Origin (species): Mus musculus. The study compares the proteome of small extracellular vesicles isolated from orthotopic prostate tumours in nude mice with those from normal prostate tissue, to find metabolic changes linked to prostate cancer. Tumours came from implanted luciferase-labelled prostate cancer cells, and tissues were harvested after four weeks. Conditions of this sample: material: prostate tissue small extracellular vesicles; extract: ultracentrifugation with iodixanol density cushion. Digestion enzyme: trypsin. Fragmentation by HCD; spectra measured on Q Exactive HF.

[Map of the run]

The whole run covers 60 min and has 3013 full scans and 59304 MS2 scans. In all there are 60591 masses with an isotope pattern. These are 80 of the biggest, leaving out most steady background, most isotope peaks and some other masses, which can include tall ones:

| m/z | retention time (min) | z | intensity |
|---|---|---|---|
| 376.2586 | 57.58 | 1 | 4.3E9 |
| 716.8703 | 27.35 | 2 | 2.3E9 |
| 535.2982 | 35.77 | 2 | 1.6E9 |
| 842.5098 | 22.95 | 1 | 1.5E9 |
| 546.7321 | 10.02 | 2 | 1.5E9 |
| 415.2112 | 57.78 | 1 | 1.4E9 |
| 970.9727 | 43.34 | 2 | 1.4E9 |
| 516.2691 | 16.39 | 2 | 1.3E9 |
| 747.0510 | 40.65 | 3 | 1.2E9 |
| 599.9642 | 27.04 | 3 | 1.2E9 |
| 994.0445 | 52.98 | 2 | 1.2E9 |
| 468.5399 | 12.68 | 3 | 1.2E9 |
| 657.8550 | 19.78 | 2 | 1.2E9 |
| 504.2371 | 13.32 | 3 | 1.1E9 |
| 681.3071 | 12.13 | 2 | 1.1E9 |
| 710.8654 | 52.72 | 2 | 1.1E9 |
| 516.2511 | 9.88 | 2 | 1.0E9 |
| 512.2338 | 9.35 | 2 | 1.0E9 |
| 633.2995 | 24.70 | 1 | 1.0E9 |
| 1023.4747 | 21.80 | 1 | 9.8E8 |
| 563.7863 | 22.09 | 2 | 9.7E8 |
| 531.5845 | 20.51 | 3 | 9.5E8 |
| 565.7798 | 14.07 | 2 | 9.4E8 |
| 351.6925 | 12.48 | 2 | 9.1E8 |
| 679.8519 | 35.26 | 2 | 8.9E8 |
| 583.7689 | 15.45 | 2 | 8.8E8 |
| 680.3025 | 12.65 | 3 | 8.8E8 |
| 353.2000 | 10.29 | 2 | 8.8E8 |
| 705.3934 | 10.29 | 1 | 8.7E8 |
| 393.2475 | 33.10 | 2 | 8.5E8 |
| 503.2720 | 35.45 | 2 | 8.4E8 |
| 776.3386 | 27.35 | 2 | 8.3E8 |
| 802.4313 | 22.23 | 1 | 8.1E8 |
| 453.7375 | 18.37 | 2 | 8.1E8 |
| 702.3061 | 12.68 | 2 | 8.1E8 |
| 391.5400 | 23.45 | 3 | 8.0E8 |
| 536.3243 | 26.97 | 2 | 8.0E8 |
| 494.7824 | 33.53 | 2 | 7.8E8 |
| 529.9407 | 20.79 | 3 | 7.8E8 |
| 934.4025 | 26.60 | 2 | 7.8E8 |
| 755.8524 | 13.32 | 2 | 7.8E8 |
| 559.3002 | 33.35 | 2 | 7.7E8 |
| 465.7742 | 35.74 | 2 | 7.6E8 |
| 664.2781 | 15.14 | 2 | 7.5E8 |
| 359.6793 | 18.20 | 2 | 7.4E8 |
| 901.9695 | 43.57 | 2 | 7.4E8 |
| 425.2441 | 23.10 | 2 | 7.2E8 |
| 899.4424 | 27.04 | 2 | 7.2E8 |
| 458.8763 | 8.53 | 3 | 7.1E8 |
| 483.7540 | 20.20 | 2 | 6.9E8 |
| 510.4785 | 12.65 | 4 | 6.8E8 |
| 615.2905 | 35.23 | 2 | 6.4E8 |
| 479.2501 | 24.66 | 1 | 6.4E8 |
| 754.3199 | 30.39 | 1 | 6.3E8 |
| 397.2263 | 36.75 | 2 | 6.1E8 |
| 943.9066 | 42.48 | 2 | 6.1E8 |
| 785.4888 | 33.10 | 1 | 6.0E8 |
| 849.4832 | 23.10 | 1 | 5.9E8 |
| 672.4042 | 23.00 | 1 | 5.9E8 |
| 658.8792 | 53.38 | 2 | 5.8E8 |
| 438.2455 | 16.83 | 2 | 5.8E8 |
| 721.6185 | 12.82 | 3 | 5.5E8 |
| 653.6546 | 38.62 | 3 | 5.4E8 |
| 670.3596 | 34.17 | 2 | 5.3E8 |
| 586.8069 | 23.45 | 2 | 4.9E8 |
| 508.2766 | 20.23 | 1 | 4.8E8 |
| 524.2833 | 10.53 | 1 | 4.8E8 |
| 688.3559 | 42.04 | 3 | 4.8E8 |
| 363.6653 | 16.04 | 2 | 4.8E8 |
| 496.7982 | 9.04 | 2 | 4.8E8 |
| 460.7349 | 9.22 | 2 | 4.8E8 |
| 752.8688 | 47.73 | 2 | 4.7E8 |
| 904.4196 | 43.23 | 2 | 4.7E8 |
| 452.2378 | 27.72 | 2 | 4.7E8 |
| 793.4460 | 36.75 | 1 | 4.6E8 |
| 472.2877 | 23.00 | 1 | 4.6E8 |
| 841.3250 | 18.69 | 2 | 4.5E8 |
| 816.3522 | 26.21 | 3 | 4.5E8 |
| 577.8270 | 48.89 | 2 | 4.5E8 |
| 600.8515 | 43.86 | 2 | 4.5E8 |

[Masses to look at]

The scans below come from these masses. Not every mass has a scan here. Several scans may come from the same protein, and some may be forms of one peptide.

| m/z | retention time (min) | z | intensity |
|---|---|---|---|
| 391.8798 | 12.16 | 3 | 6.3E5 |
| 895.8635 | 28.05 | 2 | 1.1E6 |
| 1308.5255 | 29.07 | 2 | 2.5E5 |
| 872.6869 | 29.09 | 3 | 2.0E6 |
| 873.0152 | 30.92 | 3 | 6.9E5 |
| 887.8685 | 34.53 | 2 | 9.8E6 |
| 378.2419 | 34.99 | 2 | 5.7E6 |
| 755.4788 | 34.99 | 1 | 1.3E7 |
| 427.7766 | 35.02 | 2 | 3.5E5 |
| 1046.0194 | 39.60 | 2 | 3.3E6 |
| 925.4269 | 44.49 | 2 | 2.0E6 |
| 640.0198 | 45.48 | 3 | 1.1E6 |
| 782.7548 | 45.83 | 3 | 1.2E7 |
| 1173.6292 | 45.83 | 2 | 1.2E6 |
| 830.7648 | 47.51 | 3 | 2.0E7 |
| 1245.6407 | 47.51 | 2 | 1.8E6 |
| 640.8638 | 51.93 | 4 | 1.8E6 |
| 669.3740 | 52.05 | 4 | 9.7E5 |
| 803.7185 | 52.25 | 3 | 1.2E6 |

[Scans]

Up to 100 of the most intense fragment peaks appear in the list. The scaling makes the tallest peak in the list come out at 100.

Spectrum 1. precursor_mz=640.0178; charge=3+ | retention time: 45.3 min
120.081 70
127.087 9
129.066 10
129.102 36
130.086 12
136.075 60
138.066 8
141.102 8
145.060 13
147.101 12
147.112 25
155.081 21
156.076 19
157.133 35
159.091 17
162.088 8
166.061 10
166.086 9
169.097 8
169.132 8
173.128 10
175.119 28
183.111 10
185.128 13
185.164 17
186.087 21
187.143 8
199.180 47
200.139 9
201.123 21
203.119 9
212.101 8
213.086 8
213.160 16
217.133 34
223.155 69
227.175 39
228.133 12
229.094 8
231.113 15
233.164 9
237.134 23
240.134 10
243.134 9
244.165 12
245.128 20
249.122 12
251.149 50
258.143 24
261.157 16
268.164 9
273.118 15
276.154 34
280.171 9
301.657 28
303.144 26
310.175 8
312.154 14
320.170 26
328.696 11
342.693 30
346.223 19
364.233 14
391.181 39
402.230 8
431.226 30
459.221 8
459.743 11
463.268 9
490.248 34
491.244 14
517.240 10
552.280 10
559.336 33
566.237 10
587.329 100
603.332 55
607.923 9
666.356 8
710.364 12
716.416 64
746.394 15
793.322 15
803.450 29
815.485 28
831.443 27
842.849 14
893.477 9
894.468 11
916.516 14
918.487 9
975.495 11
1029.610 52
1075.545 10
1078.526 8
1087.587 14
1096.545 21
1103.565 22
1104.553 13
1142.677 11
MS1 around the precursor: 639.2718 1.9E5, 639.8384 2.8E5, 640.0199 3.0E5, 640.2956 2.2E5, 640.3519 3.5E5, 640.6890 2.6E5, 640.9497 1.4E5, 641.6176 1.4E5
Explained peaks: {"147.112": "y_1 +K", "276.154": "y_2 +E", "391.181": "y_3 +D", "490.248": "y_4 +V", "603.332": "y_5 +L", "716.416": "y_6 +L", "815.485": "y_7 +V", "1087.587": "y_10 +SGQ", "666.356": "y_12²⁺ +PF", "320.170": "b_2 +YR", "587.329": "b_5 +PGL", "342.693": "b_6²⁺ +P", "831.443": "b_7 +F", "918.487": "b_8 +S", "459.743": "b_8²⁺", "975.495": "b_9 +G", "1103.565": "b_10 +Q", "552.280": "b_10²⁺", "129.102": "y_1-H2O", "130.086": "y_1-NH3", "258.143": "y_2-H2O", "463.268": "y_8-H2O²⁺", "303.144": "b_2-NH3", "559.336": "a_5", "803.450": "a_7", "268.164": "int. PGL", "273.118": "int. SGQ", "517.240": "int. PFSGQ", "120.081": "immonium F", "136.075": "immonium Y"}
Possible identities:
#1 YRPGLPFSGQVLLVDEK [0.99]

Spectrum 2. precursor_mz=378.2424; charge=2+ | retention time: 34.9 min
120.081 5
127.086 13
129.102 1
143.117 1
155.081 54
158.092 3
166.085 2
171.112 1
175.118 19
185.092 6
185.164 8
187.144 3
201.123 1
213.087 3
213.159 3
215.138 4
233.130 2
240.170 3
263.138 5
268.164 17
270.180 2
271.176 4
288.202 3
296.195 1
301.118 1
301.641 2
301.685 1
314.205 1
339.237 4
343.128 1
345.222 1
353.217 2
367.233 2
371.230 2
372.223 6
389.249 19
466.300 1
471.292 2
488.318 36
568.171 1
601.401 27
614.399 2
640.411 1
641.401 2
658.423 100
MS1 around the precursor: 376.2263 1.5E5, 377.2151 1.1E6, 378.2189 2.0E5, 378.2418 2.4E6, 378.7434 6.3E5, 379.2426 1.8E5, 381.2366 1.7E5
Explained peaks: {"175.118": "y_1 +R", "288.202": "y_2 +L", "389.249": "y_3 +T", "488.318": "y_4 +V", "601.401": "y_5 +L", "658.423": "y_6 +G", "155.081": "b_2 +PG", "268.164": "b_3 +L", "367.233": "b_4 +V", "158.092": "y_1-NH3", "271.176": "y_2-NH3", "372.223": "y_3-NH3", "471.292": "y_4-NH3", "640.411": "y_6-H2O", "641.401": "y_6-NH3", "127.086": "a_2", "240.170": "a_3", "339.237": "a_4", "143.117": "int. GL-CO", "171.112": "int. GL", "185.164": "int. LV-CO", "187.144": "int. TL-CO", "201.123": "int. VT", "213.159": "int. LV", "215.138": "int. TL", "270.180": "int. GLV", "296.195": "int. LVT-H2O", "314.205": "int. LVT", "371.230": "int. GLVT"}
Possible identities:
#1 PGLVTLR [0.99]

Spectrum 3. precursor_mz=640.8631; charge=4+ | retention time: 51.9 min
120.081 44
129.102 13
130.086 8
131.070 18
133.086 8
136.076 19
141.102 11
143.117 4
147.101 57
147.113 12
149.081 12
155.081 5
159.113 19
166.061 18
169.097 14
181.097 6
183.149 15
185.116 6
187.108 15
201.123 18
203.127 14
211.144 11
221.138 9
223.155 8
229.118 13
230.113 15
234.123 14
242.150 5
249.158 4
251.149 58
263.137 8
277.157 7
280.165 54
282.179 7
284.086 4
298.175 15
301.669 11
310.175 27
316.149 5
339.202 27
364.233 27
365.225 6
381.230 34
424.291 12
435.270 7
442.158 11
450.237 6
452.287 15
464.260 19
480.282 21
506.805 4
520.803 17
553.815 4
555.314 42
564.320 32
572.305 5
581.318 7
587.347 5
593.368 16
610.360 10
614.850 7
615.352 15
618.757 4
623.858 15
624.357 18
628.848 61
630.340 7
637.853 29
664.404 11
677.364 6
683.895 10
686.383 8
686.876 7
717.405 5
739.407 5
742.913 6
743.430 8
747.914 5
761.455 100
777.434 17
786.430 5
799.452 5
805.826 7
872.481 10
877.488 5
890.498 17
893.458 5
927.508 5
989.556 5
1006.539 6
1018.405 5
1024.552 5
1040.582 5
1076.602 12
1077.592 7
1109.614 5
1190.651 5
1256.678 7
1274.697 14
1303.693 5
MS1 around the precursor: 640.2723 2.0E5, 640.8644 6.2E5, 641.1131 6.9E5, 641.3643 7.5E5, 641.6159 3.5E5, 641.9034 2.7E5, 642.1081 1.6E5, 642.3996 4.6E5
Explained peaks: {"147.113": "y_1 +K", "310.175": "y_2 +Y", "480.282": "y_4 +GI", "593.368": "y_5 +L", "664.404": "y_6 +A", "761.455": "y_7 +P", "381.230": "y_7²⁺", "890.498": "y_8 +E", "989.556": "y_9 +V", "1076.602": "y_10 +S", "717.405": "y_13²⁺ +FPL", "251.149": "b_2 +IH", "364.233": "b_3 +L", "435.270": "b_4 +A", "799.452": "b_8", "927.508": "b_9 +Q", "464.260": "b_9²⁺", "1040.582": "b_10 +L", "520.803": "b_10²⁺", "564.320": "b_11²⁺ +S", "1274.697": "b_12 +F", "637.853": "b_12²⁺", "686.383": "b_13²⁺ +P", "742.913": "b_14²⁺ +L", "786.430": "b_15²⁺ +S", "129.102": "y_1-H2O", "130.086": "y_1-NH3", "872.481": "y_8-H2O", "1109.614": "b_11-H2O", "555.314": "b_11-H2O²⁺", "1256.678": "b_12-H2O", "628.848": "b_12-H2O²⁺", "677.364": "b_13-H2O²⁺", "777.434": "b_15-H2O²⁺", "223.155": "a_2", "141.102": "int. PA-CO", "159.113": "int. SV-CO", "169.097": "int. PA", "183.149": "int. PL-CO", "187.108": "int. SV", "201.123": "int. LS", "211.144": "int. PL", "229.118": "int. VE", "242.150": "int. QL", "280.165": "int. PLS-H2O", "282.179": "int. PAL", "298.175": "int. PLS", "316.149": "int. SVE", "339.202": "int. PALG", "452.287": "int. PALGI", "615.352": "int. PALGIY", "120.081": "immonium F", "136.076": "immonium Y"}
Possible identities:
#1 IHLAGGLHQLSFPLSVEPALGIYK [0.99]

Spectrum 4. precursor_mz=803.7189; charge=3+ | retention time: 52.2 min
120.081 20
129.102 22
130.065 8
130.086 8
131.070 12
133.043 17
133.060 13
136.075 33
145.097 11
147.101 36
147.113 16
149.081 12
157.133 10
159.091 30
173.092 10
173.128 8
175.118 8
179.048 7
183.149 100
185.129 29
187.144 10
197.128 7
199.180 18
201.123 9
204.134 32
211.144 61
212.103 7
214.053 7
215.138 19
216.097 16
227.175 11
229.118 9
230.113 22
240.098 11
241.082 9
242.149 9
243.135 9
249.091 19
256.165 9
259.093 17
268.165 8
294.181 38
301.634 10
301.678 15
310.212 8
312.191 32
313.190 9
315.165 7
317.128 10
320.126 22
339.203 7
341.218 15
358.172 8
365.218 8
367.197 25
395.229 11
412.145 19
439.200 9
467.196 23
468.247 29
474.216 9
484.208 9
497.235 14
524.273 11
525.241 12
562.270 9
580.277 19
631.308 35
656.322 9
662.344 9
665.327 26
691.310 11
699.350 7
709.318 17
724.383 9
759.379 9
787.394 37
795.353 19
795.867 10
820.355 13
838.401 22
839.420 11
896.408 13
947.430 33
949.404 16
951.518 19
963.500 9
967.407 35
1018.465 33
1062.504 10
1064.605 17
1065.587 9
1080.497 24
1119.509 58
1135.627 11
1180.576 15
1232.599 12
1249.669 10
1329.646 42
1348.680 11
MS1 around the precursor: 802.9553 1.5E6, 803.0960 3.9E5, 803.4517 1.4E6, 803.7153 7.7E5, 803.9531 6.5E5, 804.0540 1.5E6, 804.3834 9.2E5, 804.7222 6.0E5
Explained peaks: {"147.113": "y_1 +K", "204.134": "y_2 +G", "367.197": "y_3 +Y", "468.247": "y_4 +T", "631.308": "y_5 +Y", "787.394": "y_7 +GV", "947.430": "y_8 +C[+57.0215]", "474.216": "y_8²⁺", "1018.465": "y_9 +A", "1119.509": "y_10 +T", "1232.599": "y_11 +I", "1329.646": "y_12 +P", "665.327": "y_12²⁺", "249.091": "b_2 +TM[+15.9949]", "320.126": "b_3 +A", "467.196": "b_4 +F", "580.277": "b_5 +L", "709.318": "b_6 +E", "967.407": "b_8 +EE", "1080.497": "b_9 +L", "129.102": "y_1-H2O", "130.086": "y_1-NH3", "656.322": "y_12-H2O²⁺", "562.270": "b_5-H2O", "691.310": "b_6-H2O", "820.355": "b_7-H2O", "949.404": "b_8-H2O", "439.200": "a_4", "294.181": "int. PIT-H2O", "312.191": "int. PIT", "317.128": "int. C[+57.0215]GV", "120.081": "immonium F", "133.043": "immonium C(cam)", "136.075": "immonium Y"}
Possible identities:
#1 TM[+15.9949]AFLEEELPITAC[+57.0215]GVYTYGK [0.99]

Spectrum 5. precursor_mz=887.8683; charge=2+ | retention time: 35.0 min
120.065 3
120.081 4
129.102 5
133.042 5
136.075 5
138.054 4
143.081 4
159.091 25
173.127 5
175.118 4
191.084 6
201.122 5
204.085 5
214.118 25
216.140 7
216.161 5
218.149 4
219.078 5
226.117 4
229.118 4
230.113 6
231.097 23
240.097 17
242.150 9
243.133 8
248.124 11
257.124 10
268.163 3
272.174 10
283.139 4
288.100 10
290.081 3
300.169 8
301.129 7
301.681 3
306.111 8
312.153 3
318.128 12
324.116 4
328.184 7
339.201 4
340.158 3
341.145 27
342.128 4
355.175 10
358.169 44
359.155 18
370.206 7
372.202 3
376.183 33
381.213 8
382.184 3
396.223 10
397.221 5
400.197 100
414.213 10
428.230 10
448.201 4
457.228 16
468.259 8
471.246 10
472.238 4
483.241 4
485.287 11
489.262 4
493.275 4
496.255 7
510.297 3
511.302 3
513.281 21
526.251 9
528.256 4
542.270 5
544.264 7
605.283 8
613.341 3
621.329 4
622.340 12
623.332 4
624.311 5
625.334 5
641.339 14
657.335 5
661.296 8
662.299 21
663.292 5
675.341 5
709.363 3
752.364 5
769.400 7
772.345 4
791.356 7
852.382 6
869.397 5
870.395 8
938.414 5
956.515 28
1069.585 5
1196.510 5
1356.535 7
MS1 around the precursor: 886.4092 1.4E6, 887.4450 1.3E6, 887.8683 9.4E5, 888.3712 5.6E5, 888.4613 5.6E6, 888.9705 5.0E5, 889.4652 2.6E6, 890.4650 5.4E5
Explained peaks: {"448.201": "y_4", "791.356": "y_7 +SQQ", "938.414": "y_8 +F", "1196.510": "y_10 +EE", "1356.535": "y_11 +C[+57.0215]", "219.078": "b_2 +SM", "306.111": "b_3 +S", "129.102": "y_1-H2O", "359.155": "y_3-H2O", "288.100": "b_3-H2O", "191.084": "a_2", "120.081": "immonium F", "133.042": "immonium C(cam)"}
Possible identities:
#1 SMSIC[+57.0215]EEFSQQADDK [0.80]
#2 another sequence or form [0.20]

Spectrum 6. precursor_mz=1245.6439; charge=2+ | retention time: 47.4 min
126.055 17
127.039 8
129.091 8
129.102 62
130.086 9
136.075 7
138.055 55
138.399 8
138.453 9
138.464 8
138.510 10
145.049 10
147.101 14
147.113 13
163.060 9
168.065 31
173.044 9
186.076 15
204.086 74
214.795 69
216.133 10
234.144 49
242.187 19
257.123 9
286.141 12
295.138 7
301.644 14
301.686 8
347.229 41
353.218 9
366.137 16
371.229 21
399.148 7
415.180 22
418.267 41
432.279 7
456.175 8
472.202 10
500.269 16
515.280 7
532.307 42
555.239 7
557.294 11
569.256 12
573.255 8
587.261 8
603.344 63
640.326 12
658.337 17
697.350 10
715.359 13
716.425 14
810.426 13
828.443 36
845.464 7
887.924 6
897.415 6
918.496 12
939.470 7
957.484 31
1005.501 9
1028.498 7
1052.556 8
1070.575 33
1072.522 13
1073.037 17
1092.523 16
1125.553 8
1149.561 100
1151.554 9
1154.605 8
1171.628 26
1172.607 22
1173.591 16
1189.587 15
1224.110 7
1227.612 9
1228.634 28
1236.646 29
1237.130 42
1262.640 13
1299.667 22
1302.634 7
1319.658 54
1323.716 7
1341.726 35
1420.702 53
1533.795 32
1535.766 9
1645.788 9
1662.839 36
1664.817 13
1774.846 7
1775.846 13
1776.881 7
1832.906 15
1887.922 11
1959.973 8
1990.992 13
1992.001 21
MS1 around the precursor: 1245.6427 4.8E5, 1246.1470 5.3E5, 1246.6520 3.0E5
Explained peaks: {"147.113": "y_1 +K", "234.144": "y_2 +S", "347.229": "y_3 +L", "418.267": "y_4 +A", "532.307": "y_5 +N", "603.344": "y_6 +A", "716.425": "y_7 +I", "845.464": "y_8 +E", "1005.501": "y_9 +C[+57.0215]", "1092.523": "y_10 +S", "1149.561": "y_11 +G", "1262.640": "y_12 +I", "1319.658": "y_13 +G", "1420.702": "y_14 +T", "1533.795": "y_15 +L", "1662.839": "y_16 +E", "1832.906": "y_18 +GI", "1990.992": "y_20 +GT", "242.187": "b_2 +IK", "371.229": "b_3 +E", "500.269": "b_4 +E", "557.294": "b_5 +G", "658.337": "b_6 +T", "715.359": "b_7 +G", "828.443": "b_8 +I", "957.484": "b_9 +E", "1070.575": "b_10 +L", "1171.628": "b_11 +T", "1228.634": "b_12 +G", "1341.726": "b_13 +I", "1645.788": "b_16 +GSC[+57.0215]", "1774.846": "b_17 +E", "887.924": "b_17²⁺", "1887.922": "b_18 +I", "1072.522": "b_21²⁺ +ANA", "1172.607": "b_23²⁺ +LS", "129.102": "y_1-H2O", "130.086": "y_1-NH3", "216.133": "y_2-H2O", "515.280": "y_5-NH3", "1302.634": "y_13-NH3", "353.218": "b_3-H2O", "640.326": "b_6-H2O", "697.350": "b_7-H2O", "810.426": "b_8-H2O", "939.470": "b_9-H2O", "1052.556": "b_10-H2O", "1154.605": "b_11-NH3", "1323.716": "b_13-H2O", "1028.498": "b_20-NH3²⁺", "1236.646": "precursor-H2O²⁺", "1237.130": "precursor-NH3²⁺", "257.123": "int. ANA", "1775.846": "b_17+i", "1992.001": "y_20+i"}
Possible identities:
#1 IKEEGTGIELTGIGSC[+57.0215]EIANALSK [0.99]

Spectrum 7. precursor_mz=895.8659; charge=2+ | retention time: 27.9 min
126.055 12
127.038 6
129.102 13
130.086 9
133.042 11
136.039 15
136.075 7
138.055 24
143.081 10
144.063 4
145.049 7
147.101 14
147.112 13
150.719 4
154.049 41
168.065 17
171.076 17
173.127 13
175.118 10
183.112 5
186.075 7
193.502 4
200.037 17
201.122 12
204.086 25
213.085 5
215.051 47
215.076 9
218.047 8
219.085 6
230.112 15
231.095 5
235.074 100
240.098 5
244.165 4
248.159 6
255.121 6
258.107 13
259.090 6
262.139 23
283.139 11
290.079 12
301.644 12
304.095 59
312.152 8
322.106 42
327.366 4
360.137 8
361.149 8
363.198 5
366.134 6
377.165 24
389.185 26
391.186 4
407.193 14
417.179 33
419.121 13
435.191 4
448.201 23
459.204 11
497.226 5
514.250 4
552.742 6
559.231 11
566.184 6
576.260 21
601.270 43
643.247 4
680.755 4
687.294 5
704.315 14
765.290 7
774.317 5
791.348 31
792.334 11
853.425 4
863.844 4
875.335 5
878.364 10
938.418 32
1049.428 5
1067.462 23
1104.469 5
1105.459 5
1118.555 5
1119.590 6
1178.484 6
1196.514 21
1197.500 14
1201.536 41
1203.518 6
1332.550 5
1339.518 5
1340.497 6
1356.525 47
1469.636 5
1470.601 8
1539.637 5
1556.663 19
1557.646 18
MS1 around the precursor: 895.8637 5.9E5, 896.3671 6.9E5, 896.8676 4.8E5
Explained peaks: {"147.112": "y_1 +K", "262.139": "y_2 +D", "377.165": "y_3 +D", "448.201": "y_4 +A", "576.260": "y_5 +Q", "704.315": "y_6 +Q", "791.348": "y_7 +S", "938.418": "y_8 +F", "1067.462": "y_9 +E", "1196.514": "y_10 +E", "1356.525": "y_11 +C[+57.0215]", "1556.663": "y_13 +SI", "235.074": "b_2 +SM[+15.9949]", "322.106": "b_3 +S", "435.191": "b_4 +I", "129.102": "y_1-H2O", "130.086": "y_1-NH3", "360.137": "y_3-NH3", "559.231": "y_5-NH3", "687.294": "y_6-NH3", "774.317": "y_7-NH3", "1178.484": "y_10-H2O", "1339.518": "y_11-NH3", "1539.637": "y_13-NH3", "171.076": "b_2-CH4SO", "258.107": "b_3-CH4SO", "304.095": "b_3-H2O", "417.179": "b_4-H2O", "407.193": "a_4", "173.127": "int. SI-CO", "183.112": "int. SI-H2O", "201.122": "int. SI", "231.095": "int. EE-CO", "259.090": "int. EE", "290.079": "int. C[+57.0215]E", "419.121": "int. C[+57.0215]EE", "133.042": "immonium C(cam)"}
Possible identities:
#1 SM[+15.9949]SIC[+57.0215]EEFSQQADDK [0.99]

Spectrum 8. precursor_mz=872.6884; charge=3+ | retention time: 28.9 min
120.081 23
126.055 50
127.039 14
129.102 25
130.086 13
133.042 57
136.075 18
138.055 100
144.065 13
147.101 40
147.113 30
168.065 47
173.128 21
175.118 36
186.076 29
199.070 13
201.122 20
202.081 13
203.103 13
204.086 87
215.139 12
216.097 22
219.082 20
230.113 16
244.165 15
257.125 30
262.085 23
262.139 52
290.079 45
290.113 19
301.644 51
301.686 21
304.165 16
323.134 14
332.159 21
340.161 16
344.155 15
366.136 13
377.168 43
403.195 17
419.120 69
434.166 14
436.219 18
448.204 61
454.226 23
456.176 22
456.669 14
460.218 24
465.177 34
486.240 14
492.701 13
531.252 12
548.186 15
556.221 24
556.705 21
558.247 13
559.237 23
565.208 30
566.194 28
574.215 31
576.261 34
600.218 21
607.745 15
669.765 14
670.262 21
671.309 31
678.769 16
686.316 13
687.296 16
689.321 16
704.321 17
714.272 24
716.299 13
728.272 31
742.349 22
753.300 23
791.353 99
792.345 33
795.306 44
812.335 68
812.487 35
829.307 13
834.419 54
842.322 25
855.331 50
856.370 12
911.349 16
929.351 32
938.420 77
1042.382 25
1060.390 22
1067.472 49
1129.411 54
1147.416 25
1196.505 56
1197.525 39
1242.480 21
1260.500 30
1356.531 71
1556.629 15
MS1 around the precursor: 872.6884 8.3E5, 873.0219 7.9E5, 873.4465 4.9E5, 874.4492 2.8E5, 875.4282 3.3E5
Relative to scan 7, this peptide measures about 825.33 Da heavier. The peaks in common include that scan's y_5, y_6, y_7, y_8, y_9, y_10, y_11 and y_13. Shifted by that mass: that scan's b_2 to 1060.390 (b_9 here), b_3 to 1147.416 (b_10 here), b_4 to 1260.500 (b_11 here).
Explained peaks: {"147.113": "y_1 +K", "262.139": "y_2 +D", "377.168": "y_3 +D", "448.204": "y_4 +A", "576.261": "y_5 +Q", "704.321": "y_6 +Q", "791.353": "y_7 +S", "938.420": "y_8 +F", "1067.472": "y_9 +E", "1196.505": "y_10 +E", "1356.531": "y_11 +C[+57.0215]", "678.769": "y_11²⁺", "1556.629": "y_13 +SI", "600.218": "b_5", "728.272": "b_6 +Q", "842.322": "b_7 +N", "929.351": "b_8 +S", "465.177": "b_8²⁺", "1060.390": "b_9 +M", "1147.416": "b_10 +S", "574.215": "b_10²⁺", "1260.500": "b_11 +I", "129.102": "y_1-H2O", "130.086": "y_1-NH3", "558.247": "y_5-H2O", "559.237": "y_5-NH3", "686.316": "y_6-H2O", "687.296": "y_6-NH3", "344.155": "y_6-NH3²⁺", "669.765": "y_11-H2O²⁺", "670.262": "y_11-NH3²⁺", "911.349": "b_8-H2O", "456.176": "b_8-H2O²⁺", "456.669": "b_8-NH3²⁺", "1042.382": "b_9-H2O", "1129.411": "b_10-H2O", "565.208": "b_10-H2O²⁺", "1242.480": "b_11-H2O", "173.128": "int. SI-CO", "201.122": "int. SI", "202.081": "int. NS", "216.097": "int. SQ", "257.125": "int. QQ", "262.085": "int. TC[+57.0215]", "290.079": "int. C[+57.0215]E", "419.120": "int. C[+57.0215]EE", "566.194": "int. C[+57.0215]EEF", "120.081": "immonium F", "133.042": "immonium C(cam)"}
Possible identities:
#1 STC[+57.0215]HNQNSMSIC[+57.0215]EEFSQQADDK [0.99]

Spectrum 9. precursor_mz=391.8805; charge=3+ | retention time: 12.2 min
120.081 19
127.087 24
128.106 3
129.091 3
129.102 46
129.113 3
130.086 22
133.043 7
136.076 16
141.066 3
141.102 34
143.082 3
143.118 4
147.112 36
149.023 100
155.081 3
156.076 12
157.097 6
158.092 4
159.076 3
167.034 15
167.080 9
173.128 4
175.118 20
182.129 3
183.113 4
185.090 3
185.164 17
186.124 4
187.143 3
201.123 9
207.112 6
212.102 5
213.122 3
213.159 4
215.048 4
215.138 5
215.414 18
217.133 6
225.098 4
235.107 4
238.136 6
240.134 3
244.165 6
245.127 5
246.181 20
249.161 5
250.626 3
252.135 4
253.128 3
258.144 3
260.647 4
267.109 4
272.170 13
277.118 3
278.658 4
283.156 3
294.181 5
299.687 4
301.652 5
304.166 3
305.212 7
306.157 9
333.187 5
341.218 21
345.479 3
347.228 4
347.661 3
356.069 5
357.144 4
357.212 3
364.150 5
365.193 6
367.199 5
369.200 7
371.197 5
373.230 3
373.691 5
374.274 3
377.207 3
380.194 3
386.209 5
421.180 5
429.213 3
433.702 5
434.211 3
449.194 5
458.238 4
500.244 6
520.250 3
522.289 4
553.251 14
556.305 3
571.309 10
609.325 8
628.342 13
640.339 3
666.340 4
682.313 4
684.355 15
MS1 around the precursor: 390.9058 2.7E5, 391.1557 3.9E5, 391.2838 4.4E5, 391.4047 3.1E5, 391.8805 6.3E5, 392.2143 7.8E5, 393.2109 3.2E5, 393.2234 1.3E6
Explained peaks: {"147.112": "y_1 +K", "246.181": "y_2 +V", "522.289": "y_4 +FE", "609.325": "y_5 +S", "373.691": "y_6²⁺ +H", "283.156": "b_4²⁺", "129.102": "y_1-H2O", "130.086": "y_1-NH3", "357.212": "y_3-H2O", "386.209": "precursor-NH3³⁺", "120.081": "immonium F"}
Possible identities:
#1 KIE[+57.0215]HSFEVK [0.45]
#2 K[+57.0215]IEHSFEVK [0.15]
#3 KIEH[+57.0215]SFEVK [0.10]
#4 another sequence or form [0.30]

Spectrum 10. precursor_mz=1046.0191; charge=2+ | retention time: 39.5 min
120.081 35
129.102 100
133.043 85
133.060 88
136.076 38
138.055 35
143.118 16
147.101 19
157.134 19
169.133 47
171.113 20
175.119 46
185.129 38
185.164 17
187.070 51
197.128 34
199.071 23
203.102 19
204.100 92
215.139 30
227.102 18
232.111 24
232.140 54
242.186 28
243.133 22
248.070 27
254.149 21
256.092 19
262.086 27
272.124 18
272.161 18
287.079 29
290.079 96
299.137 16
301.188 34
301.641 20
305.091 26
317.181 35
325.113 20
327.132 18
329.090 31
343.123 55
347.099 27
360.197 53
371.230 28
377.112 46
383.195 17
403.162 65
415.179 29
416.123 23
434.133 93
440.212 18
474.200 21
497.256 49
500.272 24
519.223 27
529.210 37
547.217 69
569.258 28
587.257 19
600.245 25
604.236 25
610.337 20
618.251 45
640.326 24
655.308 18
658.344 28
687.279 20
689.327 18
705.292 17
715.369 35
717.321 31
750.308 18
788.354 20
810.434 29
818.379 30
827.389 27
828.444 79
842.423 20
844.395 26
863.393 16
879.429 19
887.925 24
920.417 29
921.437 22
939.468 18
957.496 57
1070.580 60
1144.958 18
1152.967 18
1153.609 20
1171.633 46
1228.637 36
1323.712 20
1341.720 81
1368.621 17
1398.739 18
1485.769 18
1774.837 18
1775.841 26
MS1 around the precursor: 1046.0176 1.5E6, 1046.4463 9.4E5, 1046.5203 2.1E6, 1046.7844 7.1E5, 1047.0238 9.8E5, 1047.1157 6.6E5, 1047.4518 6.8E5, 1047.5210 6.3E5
Relative to scan 6, this peptide measures about 399.25 Da lighter. The peaks in common include scan 6's b_8, b_9, b_10, b_11, b_12, b_13, b_17 and b_17²⁺. Shifted by that mass: scan 6's y_5 to 133.060 (y_1 here), y_6 to 204.100 (y_2 here), y_7 to 317.181 (y_3 here), y_11 to 750.308 (y_7 here), y_12 to 863.393 (y_8 here).
Explained peaks: {"133.060": "y_1 +N", "204.100": "y_2 +A", "317.181": "y_3 +I", "750.308": "y_7", "863.393": "y_8 +I", "920.417": "y_9 +G", "242.186": "b_2 +IK", "371.230": "b_3 +E", "500.272": "b_4 +E", "658.344": "b_6 +GT", "715.369": "b_7 +G", "828.444": "b_8 +I", "957.496": "b_9 +E", "1070.580": "b_10 +L", "1171.633": "b_11 +T", "1228.637": "b_12 +G", "1341.720": "b_13 +I", "1398.739": "b_14 +G", "1485.769": "b_15 +S", "1774.837": "b_17 +C[+57.0215]E", "887.925": "b_17²⁺", "187.070": "y_2-NH3", "640.326": "b_6-H2O", "810.434": "b_8-H2O", "939.468": "b_9-H2O", "1153.609": "b_11-H2O", "1323.712": "b_13-H2O", "879.429": "b_17-NH3²⁺", "254.149": "int. TGI-H2O", "272.161": "int. TGI", "287.079": "int. GSC[+57.0215]-H2O", "305.091": "int. GSC[+57.0215]", "377.112": "int. SC[+57.0215]E", "403.162": "int. C[+57.0215]EI", "434.133": "int. GSC[+57.0215]E", "474.200": "int. C[+57.0215]EIA", "133.043": "immonium C(cam)", "1775.841": "b_17+i"}
Possible identities:
#1 IKEEGTGIELTGIGSC[+57.0215]EIAN [0.99]

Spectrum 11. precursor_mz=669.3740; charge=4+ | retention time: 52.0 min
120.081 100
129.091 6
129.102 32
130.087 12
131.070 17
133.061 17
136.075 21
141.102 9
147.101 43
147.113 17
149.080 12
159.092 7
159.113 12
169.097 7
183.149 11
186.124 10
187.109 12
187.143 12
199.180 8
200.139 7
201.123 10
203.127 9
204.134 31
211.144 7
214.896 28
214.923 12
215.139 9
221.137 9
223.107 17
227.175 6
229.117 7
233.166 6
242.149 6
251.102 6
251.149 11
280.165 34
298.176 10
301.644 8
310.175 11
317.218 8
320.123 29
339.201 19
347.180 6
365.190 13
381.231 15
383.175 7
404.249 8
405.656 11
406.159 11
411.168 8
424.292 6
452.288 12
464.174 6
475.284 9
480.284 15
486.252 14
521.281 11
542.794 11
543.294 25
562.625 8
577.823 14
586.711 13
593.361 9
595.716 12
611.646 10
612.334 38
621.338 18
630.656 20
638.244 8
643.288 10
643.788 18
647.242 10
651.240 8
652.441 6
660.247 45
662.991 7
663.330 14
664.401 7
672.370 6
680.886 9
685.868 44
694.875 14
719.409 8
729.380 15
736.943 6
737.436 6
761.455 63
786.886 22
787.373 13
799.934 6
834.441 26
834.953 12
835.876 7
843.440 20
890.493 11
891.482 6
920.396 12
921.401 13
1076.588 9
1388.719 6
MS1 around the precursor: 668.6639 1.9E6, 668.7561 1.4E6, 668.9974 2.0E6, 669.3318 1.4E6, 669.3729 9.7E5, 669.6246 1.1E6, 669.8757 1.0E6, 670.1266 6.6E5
Against scan 3, the neutral mass is about 114.04 Da heavier. Recurring here: scan 3's y_2, y_4, y_5, y_6, y_7, y_7²⁺, y_8 and y_10. Moved by the same mass, divided by the ion's charge: scan 3's b_2 to 365.190 (b_3 here), b_9²⁺ to 521.281 (b_10²⁺ here), b_10²⁺ to 577.823 (b_11²⁺ here), b_11²⁺ to 621.338 (b_12²⁺ here), b_12 to 1388.719 (b_13 here).
Explained peaks: {"147.113": "y_1 +K", "310.175": "y_2 +Y", "480.284": "y_4 +GI", "593.361": "y_5 +L", "664.401": "y_6 +A", "761.455": "y_7 +P", "381.231": "y_7²⁺", "890.493": "y_8 +E", "1076.588": "y_10 +SV", "365.190": "b_3 +NIH", "521.281": "b_10²⁺", "577.823": "b_11²⁺ +L", "621.338": "b_12²⁺ +S", "1388.719": "b_13 +F", "694.875": "b_13²⁺", "799.934": "b_15²⁺ +PL", "129.102": "y_1-H2O", "130.087": "y_1-NH3", "347.180": "b_3-H2O", "612.334": "b_12-H2O²⁺", "685.868": "b_13-H2O²⁺", "834.441": "b_16-H2O²⁺", "834.953": "b_16-NH3²⁺", "200.139": "a_2", "242.149": "int. LAG", "280.165": "int. PLS-H2O", "298.176": "int. PLS", "339.201": "int. PALG", "452.288": "int. PALGI", "120.081": "immonium F", "136.075": "immonium Y"}
Possible identities:
#1 NIHLAGGLHQLSFPLSVEPALGIYK [0.99]

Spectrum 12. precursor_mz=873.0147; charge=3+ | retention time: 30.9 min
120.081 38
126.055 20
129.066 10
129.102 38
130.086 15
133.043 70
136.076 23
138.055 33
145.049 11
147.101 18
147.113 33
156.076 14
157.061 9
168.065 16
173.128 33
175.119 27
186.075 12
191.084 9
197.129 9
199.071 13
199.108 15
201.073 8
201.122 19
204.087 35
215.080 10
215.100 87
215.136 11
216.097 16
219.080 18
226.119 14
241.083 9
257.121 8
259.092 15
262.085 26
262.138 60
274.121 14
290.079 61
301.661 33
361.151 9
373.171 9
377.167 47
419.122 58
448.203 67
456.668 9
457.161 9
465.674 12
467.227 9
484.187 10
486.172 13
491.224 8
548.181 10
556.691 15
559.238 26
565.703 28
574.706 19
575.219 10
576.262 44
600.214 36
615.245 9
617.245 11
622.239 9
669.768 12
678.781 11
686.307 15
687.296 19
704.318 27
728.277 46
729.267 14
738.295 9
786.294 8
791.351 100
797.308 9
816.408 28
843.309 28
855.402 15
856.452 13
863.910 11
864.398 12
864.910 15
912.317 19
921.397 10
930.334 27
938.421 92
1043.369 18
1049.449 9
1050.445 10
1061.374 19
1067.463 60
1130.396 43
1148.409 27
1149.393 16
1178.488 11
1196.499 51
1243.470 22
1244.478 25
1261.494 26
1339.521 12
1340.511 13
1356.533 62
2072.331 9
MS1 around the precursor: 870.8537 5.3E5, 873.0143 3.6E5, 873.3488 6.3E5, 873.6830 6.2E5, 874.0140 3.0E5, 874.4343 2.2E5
Relative to scan 8, this peptide measures about 0.98 Da heavier. Shared peaks include that scan's y_4, y_5, y_6, y_7, y_8, y_9, y_10 and y_11. Shifted by that mass, divided by the ion's charge: scan 8's b_7 to 843.309, b_8 to 930.334, b_8²⁺ to 465.674, b_9 to 1061.374, b_10 to 1148.409.
Explained peaks: {"147.113": "y_1 +K", "262.138": "y_2 +D", "377.167": "y_3 +D", "448.203": "y_4 +A", "576.262": "y_5 +Q", "704.318": "y_6 +Q", "791.351": "y_7 +S", "938.421": "y_8 +F", "1067.463": "y_9 +E", "1196.499": "y_10 +E", "1356.533": "y_11 +C[+57.0215]", "486.172": "b_4", "600.214": "b_5 +N", "728.277": "b_6 +Q", "843.309": "b_7 +N[+0.9840]", "930.334": "b_8 +S", "465.674": "b_8²⁺", "1061.374": "b_9 +M", "1148.409": "b_10 +S", "574.706": "b_10²⁺", "1261.494": "b_11 +I", "129.102": "y_1-H2O", "130.086": "y_1-NH3", "559.238": "y_5-NH3", "686.307": "y_6-H2O", "687.296": "y_6-NH3", "921.397": "y_8-NH3", "1049.449": "y_9-H2O", "1050.445": "y_9-NH3", "1178.488": "y_10-H2O", "1339.521": "y_11-NH3", "669.768": "y_11-H2O²⁺", "912.317": "b_8-H2O", "456.668": "b_8-H2O²⁺", "457.161": "b_8-NH3²⁺", "1043.369": "b_9-H2O", "1130.396": "b_10-H2O", "565.703": "b_10-H2O²⁺", "1243.470": "b_11-H2O", "1244.478": "b_11-NH3", "622.239": "b_11-H2O²⁺", "173.128": "int. SI-CO", "191.084": "int. SM-CO", "201.122": "int. SI", "216.097": "int. SQ", "219.080": "int. SM", "241.083": "int. EE-H2O", "259.092": "int. EE", "262.085": "int. TC[+57.0215]", "274.121": "int. IC[+57.0215]", "290.079": "int. C[+57.0215]E", "361.151": "int. SIC[+57.0215]", "419.122": "int. C[+57.0215]EE", "491.224": "int. FSQQ", "120.081": "immonium F", "133.043": "immonium C(cam)"}
Possible identities:
#1 STC[+57.0215]HNQN[+0.9840]SMSIC[+57.0215]EEFSQQADDK [0.90]
#2 STC[+57.0215]HNQ[+0.9840]NSMSIC[+57.0215]EEFSQQADDK [0.05]

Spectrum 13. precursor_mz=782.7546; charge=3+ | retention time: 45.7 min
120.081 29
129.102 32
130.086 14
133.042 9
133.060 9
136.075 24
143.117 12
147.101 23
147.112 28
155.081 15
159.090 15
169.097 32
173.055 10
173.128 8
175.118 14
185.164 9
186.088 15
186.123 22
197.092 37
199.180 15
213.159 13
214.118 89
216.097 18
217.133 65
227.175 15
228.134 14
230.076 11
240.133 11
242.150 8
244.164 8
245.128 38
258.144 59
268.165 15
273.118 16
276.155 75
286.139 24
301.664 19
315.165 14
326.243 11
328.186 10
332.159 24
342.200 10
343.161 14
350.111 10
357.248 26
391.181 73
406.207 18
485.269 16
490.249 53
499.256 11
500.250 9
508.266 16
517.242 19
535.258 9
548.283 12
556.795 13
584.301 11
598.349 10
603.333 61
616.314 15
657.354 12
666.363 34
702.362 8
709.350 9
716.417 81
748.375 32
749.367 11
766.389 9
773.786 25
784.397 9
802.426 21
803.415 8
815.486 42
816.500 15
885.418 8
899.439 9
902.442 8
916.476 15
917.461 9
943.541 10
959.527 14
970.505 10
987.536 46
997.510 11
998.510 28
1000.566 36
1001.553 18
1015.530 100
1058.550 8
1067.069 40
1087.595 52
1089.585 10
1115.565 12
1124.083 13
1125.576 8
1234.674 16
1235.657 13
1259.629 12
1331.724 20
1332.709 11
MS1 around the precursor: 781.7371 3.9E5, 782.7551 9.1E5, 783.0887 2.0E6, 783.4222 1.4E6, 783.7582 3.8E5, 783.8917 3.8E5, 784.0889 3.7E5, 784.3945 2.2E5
Relative to scan 1, this peptide measures about 428.21 Da heavier. Recurring here: scan 1's y_2, y_3, y_4, y_5, y_6, y_7, y_10 and y_12²⁺. Shifted by that mass, divided by the ion's charge: scan 1's b_2 to 748.375 (b_6 here), b_5 to 1015.530 (b_9 here), b_6²⁺ to 556.795 (b_10²⁺ here), b_10²⁺ to 766.389 (b_14²⁺ here).
Explained peaks: {"147.112": "y_1 +K", "276.155": "y_2 +E", "391.181": "y_3 +D", "490.249": "y_4 +V", "603.333": "y_5 +L", "716.417": "y_6 +L", "815.486": "y_7 +V", "943.541": "y_8 +Q", "1000.566": "y_9 +G", "1087.595": "y_10 +S", "1234.674": "y_11 +F", "1331.724": "y_12 +P", "666.363": "y_12²⁺", "959.527": "y_17²⁺", "1067.069": "y_19²⁺ +TN", "1124.083": "y_20²⁺ +N", "214.118": "b_2 +VN", "315.165": "b_3 +T", "748.375": "b_6 +NYR", "902.442": "b_8 +PG", "1015.530": "b_9 +L", "508.266": "b_9²⁺", "556.795": "b_10²⁺ +P", "702.362": "b_13²⁺ +FSG", "766.389": "b_14²⁺ +Q", "129.102": "y_1-H2O", "130.086": "y_1-NH3", "258.144": "y_2-H2O", "657.354": "y_12-H2O²⁺", "1058.550": "y_19-NH3²⁺", "197.092": "b_2-NH3", "885.418": "b_8-NH3", "997.510": "b_9-H2O", "998.510": "b_9-NH3", "548.283": "b_10-NH3²⁺", "186.123": "a_2", "987.536": "a_9", "155.081": "int. PG", "185.164": "int. VL-CO", "186.088": "int. GQ", "199.180": "int. LL-CO", "213.159": "int. VL", "216.097": "int. NT", "217.133": "int. PF-CO", "227.175": "int. LL", "228.134": "int. QV", "245.128": "int. PF", "268.165": "int. PGL", "273.118": "int. SGQ", "326.243": "int. VLL", "328.186": "int. LVD", "332.159": "int. PFS", "517.242": "int. PFSGQ", "535.258": "int. TNYR", "120.081": "immonium F", "136.075": "immonium Y"}
Possible identities:
#1 VNTNYRPGLPFSGQVLLVDEK [0.99]

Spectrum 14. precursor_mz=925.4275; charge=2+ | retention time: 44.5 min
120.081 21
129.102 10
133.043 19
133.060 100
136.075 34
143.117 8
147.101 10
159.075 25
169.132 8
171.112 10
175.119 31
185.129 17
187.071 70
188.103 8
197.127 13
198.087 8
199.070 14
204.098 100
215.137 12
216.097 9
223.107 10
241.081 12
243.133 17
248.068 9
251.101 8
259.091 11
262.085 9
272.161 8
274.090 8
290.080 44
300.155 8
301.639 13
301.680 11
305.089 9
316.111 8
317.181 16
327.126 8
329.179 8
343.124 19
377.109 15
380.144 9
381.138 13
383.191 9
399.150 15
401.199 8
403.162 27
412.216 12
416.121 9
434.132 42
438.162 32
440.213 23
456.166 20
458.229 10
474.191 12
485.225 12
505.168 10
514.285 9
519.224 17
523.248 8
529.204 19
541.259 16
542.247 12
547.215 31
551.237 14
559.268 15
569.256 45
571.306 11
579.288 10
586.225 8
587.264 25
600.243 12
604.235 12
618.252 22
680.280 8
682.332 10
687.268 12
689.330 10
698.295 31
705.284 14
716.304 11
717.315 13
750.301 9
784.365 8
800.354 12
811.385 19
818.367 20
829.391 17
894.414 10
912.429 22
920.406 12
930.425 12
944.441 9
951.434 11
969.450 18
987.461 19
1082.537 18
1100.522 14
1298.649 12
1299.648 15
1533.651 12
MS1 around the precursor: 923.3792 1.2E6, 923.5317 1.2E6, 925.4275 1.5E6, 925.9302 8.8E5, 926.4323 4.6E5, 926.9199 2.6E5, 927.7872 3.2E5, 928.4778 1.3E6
Compared with scan 10, this peptide measures about 241.18 Da lighter. Shared peaks include that scan's y_1, y_2, y_3, y_7 and y_9. Shifted by that mass: scan 10's b_4 to 259.091 (b_2 here), b_7 to 474.191 (b_5 here), b_8 to 587.264 (b_6 here), b_9 to 716.304 (b_7 here), b_10 to 829.391 (b_8 here).
Explained peaks: {"133.060": "y_1 +N", "204.098": "y_2 +A", "317.181": "y_3 +I", "750.301": "y_7", "920.406": "y_9 +GI", "259.091": "b_2 +EE", "316.111": "b_3 +G", "474.191": "b_5 +TG", "587.264": "b_6 +I", "716.304": "b_7 +E", "829.391": "b_8 +L", "930.425": "b_9 +T", "987.461": "b_10 +G", "1100.522": "b_11 +I", "1533.651": "b_15", "187.071": "y_2-NH3", "300.155": "y_3-NH3", "241.081": "b_2-H2O", "399.150": "b_4-H2O", "456.166": "b_5-H2O", "569.256": "b_6-H2O", "698.295": "b_7-H2O", "811.385": "b_8-H2O", "912.429": "b_9-H2O", "969.450": "b_10-H2O", "1082.537": "b_11-H2O", "559.268": "a_6", "198.087": "int. GTG-H2O", "216.097": "int. GTG", "272.161": "int. TGI", "305.089": "int. GSC[+57.0215]", "329.179": "int. GTGI", "377.109": "int. SC[+57.0215]E", "401.199": "int. TGIE", "403.162": "int. C[+57.0215]EI", "434.132": "int. GSC[+57.0215]E", "133.043": "immonium C(cam)"}
Possible identities:
#1 EEGTGIELTGIGSC[+57.0215]EIAN [0.99]

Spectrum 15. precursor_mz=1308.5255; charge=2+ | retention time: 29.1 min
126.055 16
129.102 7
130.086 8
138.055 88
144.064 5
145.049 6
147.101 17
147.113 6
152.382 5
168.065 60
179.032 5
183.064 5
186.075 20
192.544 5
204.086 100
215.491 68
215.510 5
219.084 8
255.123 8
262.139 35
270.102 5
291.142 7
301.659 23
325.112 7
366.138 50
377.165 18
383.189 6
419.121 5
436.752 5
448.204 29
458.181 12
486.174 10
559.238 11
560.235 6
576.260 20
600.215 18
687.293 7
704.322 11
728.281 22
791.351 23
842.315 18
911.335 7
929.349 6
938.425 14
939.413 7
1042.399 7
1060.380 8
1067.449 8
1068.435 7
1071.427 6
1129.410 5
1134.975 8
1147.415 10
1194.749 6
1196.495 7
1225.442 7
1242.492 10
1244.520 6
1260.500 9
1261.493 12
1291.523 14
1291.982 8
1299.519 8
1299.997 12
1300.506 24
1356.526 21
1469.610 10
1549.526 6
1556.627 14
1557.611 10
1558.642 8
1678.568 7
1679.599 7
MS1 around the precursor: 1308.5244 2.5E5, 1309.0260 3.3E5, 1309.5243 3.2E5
Same neutral mass as scan 8, at another charge and at about the same time. The peaks in common include scan 8's y_5, y_6, y_7, y_8, y_9, y_10, y_11 and y_13.
Explained peaks: {"147.113": "y_1 +K", "262.139": "y_2 +D", "377.165": "y_3 +D", "448.204": "y_4 +A", "576.260": "y_5 +Q", "704.322": "y_6 +Q", "791.351": "y_7 +S", "938.425": "y_8 +F", "1067.449": "y_9 +E", "1196.495": "y_10 +E", "1356.526": "y_11 +C[+57.0215]", "1469.610": "y_12 +I", "1556.627": "y_13 +S", "486.174": "b_4", "600.215": "b_5 +N", "728.281": "b_6 +Q", "842.315": "b_7 +N", "929.349": "b_8 +S", "1060.380": "b_9 +M", "1147.415": "b_10 +S", "1260.500": "b_11 +I", "129.102": "y_1-H2O", "130.086": "y_1-NH3", "559.238": "y_5-NH3", "687.293": "y_6-NH3", "911.335": "b_8-H2O", "1042.399": "b_9-H2O", "1129.410": "b_10-H2O", "1242.492": "b_11-H2O", "458.181": "a_4", "1299.519": "precursor-H2O²⁺", "1299.997": "precursor-NH3²⁺", "419.121": "int. C[+57.0215]EE", "1261.493": "b_11+i", "1300.506": "precursor-NH3²⁺+i"}
Possible identities:
#1 STC[+57.0215]HNQNSMSIC[+57.0215]EEFSQQADDK [0.99]

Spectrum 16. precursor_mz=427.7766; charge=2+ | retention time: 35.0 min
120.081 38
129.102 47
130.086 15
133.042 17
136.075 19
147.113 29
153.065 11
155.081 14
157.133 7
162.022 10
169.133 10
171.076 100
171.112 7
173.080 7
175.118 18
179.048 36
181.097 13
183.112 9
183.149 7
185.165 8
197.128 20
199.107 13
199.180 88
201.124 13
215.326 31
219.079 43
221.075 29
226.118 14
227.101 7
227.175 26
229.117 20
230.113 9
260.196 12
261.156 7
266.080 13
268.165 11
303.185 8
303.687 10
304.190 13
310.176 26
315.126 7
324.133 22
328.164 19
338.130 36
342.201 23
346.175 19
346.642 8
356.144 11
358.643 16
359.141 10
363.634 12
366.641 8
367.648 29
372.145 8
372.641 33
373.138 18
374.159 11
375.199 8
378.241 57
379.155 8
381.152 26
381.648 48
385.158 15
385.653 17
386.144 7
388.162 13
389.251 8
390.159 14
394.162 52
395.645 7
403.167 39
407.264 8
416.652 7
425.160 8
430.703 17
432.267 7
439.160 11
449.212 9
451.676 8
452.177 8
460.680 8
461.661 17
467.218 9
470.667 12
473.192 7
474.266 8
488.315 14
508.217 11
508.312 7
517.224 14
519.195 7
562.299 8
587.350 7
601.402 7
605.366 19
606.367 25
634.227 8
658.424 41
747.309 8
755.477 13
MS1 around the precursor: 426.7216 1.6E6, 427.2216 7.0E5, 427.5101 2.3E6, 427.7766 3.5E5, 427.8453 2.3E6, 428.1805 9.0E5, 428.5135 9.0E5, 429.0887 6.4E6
Compared with scan 2, this peptide measures about 99.07 Da heavier. The peaks in common include that scan's y_1, y_3, y_4, y_5 and y_6.
Explained peaks: {"175.118": "y_1 +R", "389.251": "y_3 +TL", "488.315": "y_4 +V", "601.402": "y_5 +L", "658.424": "y_6 +G", "755.477": "y_7 +P", "378.241": "y_7²⁺", "197.128": "b_2 +VP", "169.133": "a_2"}
Possible identities:
#1 VPGLVTLR [0.90]

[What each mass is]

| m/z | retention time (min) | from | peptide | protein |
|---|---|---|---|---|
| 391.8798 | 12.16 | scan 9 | KIE[+57.0215]HSFEVK (only a guess) | Pzp, if the peptide is right |
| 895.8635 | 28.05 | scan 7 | SM[+15.9949]SIC[+57.0215]EEFSQQADDK | Pzp |
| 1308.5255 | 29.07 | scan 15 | STC[+57.0215]HNQNSMSIC[+57.0215]EEFSQQADDK | Pzp |
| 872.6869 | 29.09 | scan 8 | STC[+57.0215]HNQNSMSIC[+57.0215]EEFSQQADDK | Pzp |
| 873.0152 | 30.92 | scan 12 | STC[+57.0215]HNQN[+0.9840]SMSIC[+57.0215]EEFSQQADDK (site uncertain) | Pzp |
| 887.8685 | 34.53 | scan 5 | SMSIC[+57.0215]EEFSQQADDK (uncertain) | Pzp, if the peptide is right |
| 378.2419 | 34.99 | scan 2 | PGLVTLR | Pzp (or a close relative) |
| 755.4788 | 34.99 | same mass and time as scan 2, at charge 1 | PGLVTLR | Pzp (or a close relative) |
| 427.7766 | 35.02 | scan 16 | VPGLVTLR | Pzp |
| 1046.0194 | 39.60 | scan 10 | IKEEGTGIELTGIGSC[+57.0215]EIAN | Pzp |
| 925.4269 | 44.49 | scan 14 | EEGTGIELTGIGSC[+57.0215]EIAN | Pzp |
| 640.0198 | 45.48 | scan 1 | YRPGLPFSGQVLLVDEK | Pzp |
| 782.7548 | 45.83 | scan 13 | VNTNYRPGLPFSGQVLLVDEK | Pzp |
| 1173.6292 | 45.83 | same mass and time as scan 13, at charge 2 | VNTNYRPGLPFSGQVLLVDEK | Pzp |
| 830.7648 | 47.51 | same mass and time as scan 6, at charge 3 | IKEEGTGIELTGIGSC[+57.0215]EIANALSK | Pzp |
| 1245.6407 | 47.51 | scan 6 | IKEEGTGIELTGIGSC[+57.0215]EIANALSK | Pzp |
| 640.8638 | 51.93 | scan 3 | IHLAGGLHQLSFPLSVEPALGIYK | Pzp |
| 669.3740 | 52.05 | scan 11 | NIHLAGGLHQLSFPLSVEPALGIYK | Pzp |
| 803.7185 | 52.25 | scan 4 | TM[+15.9949]AFLEEELPITAC[+57.0215]GVYTYGK | Pzp |

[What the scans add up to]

- Scans 1, 2, 3, 4, 6, 7, 8, 10, 11, 12, 13, 14, 15 and 16: 12 peptides of Pregnancy zone protein (Pzp, Q61838). These scans cover residues 178-202, 236-256, 258-265, 275-296, 325-348 and 354-374 of its 1495 residues. 1 of the peptides could also come from a close relative. Scans 5 and 9 may belong here too.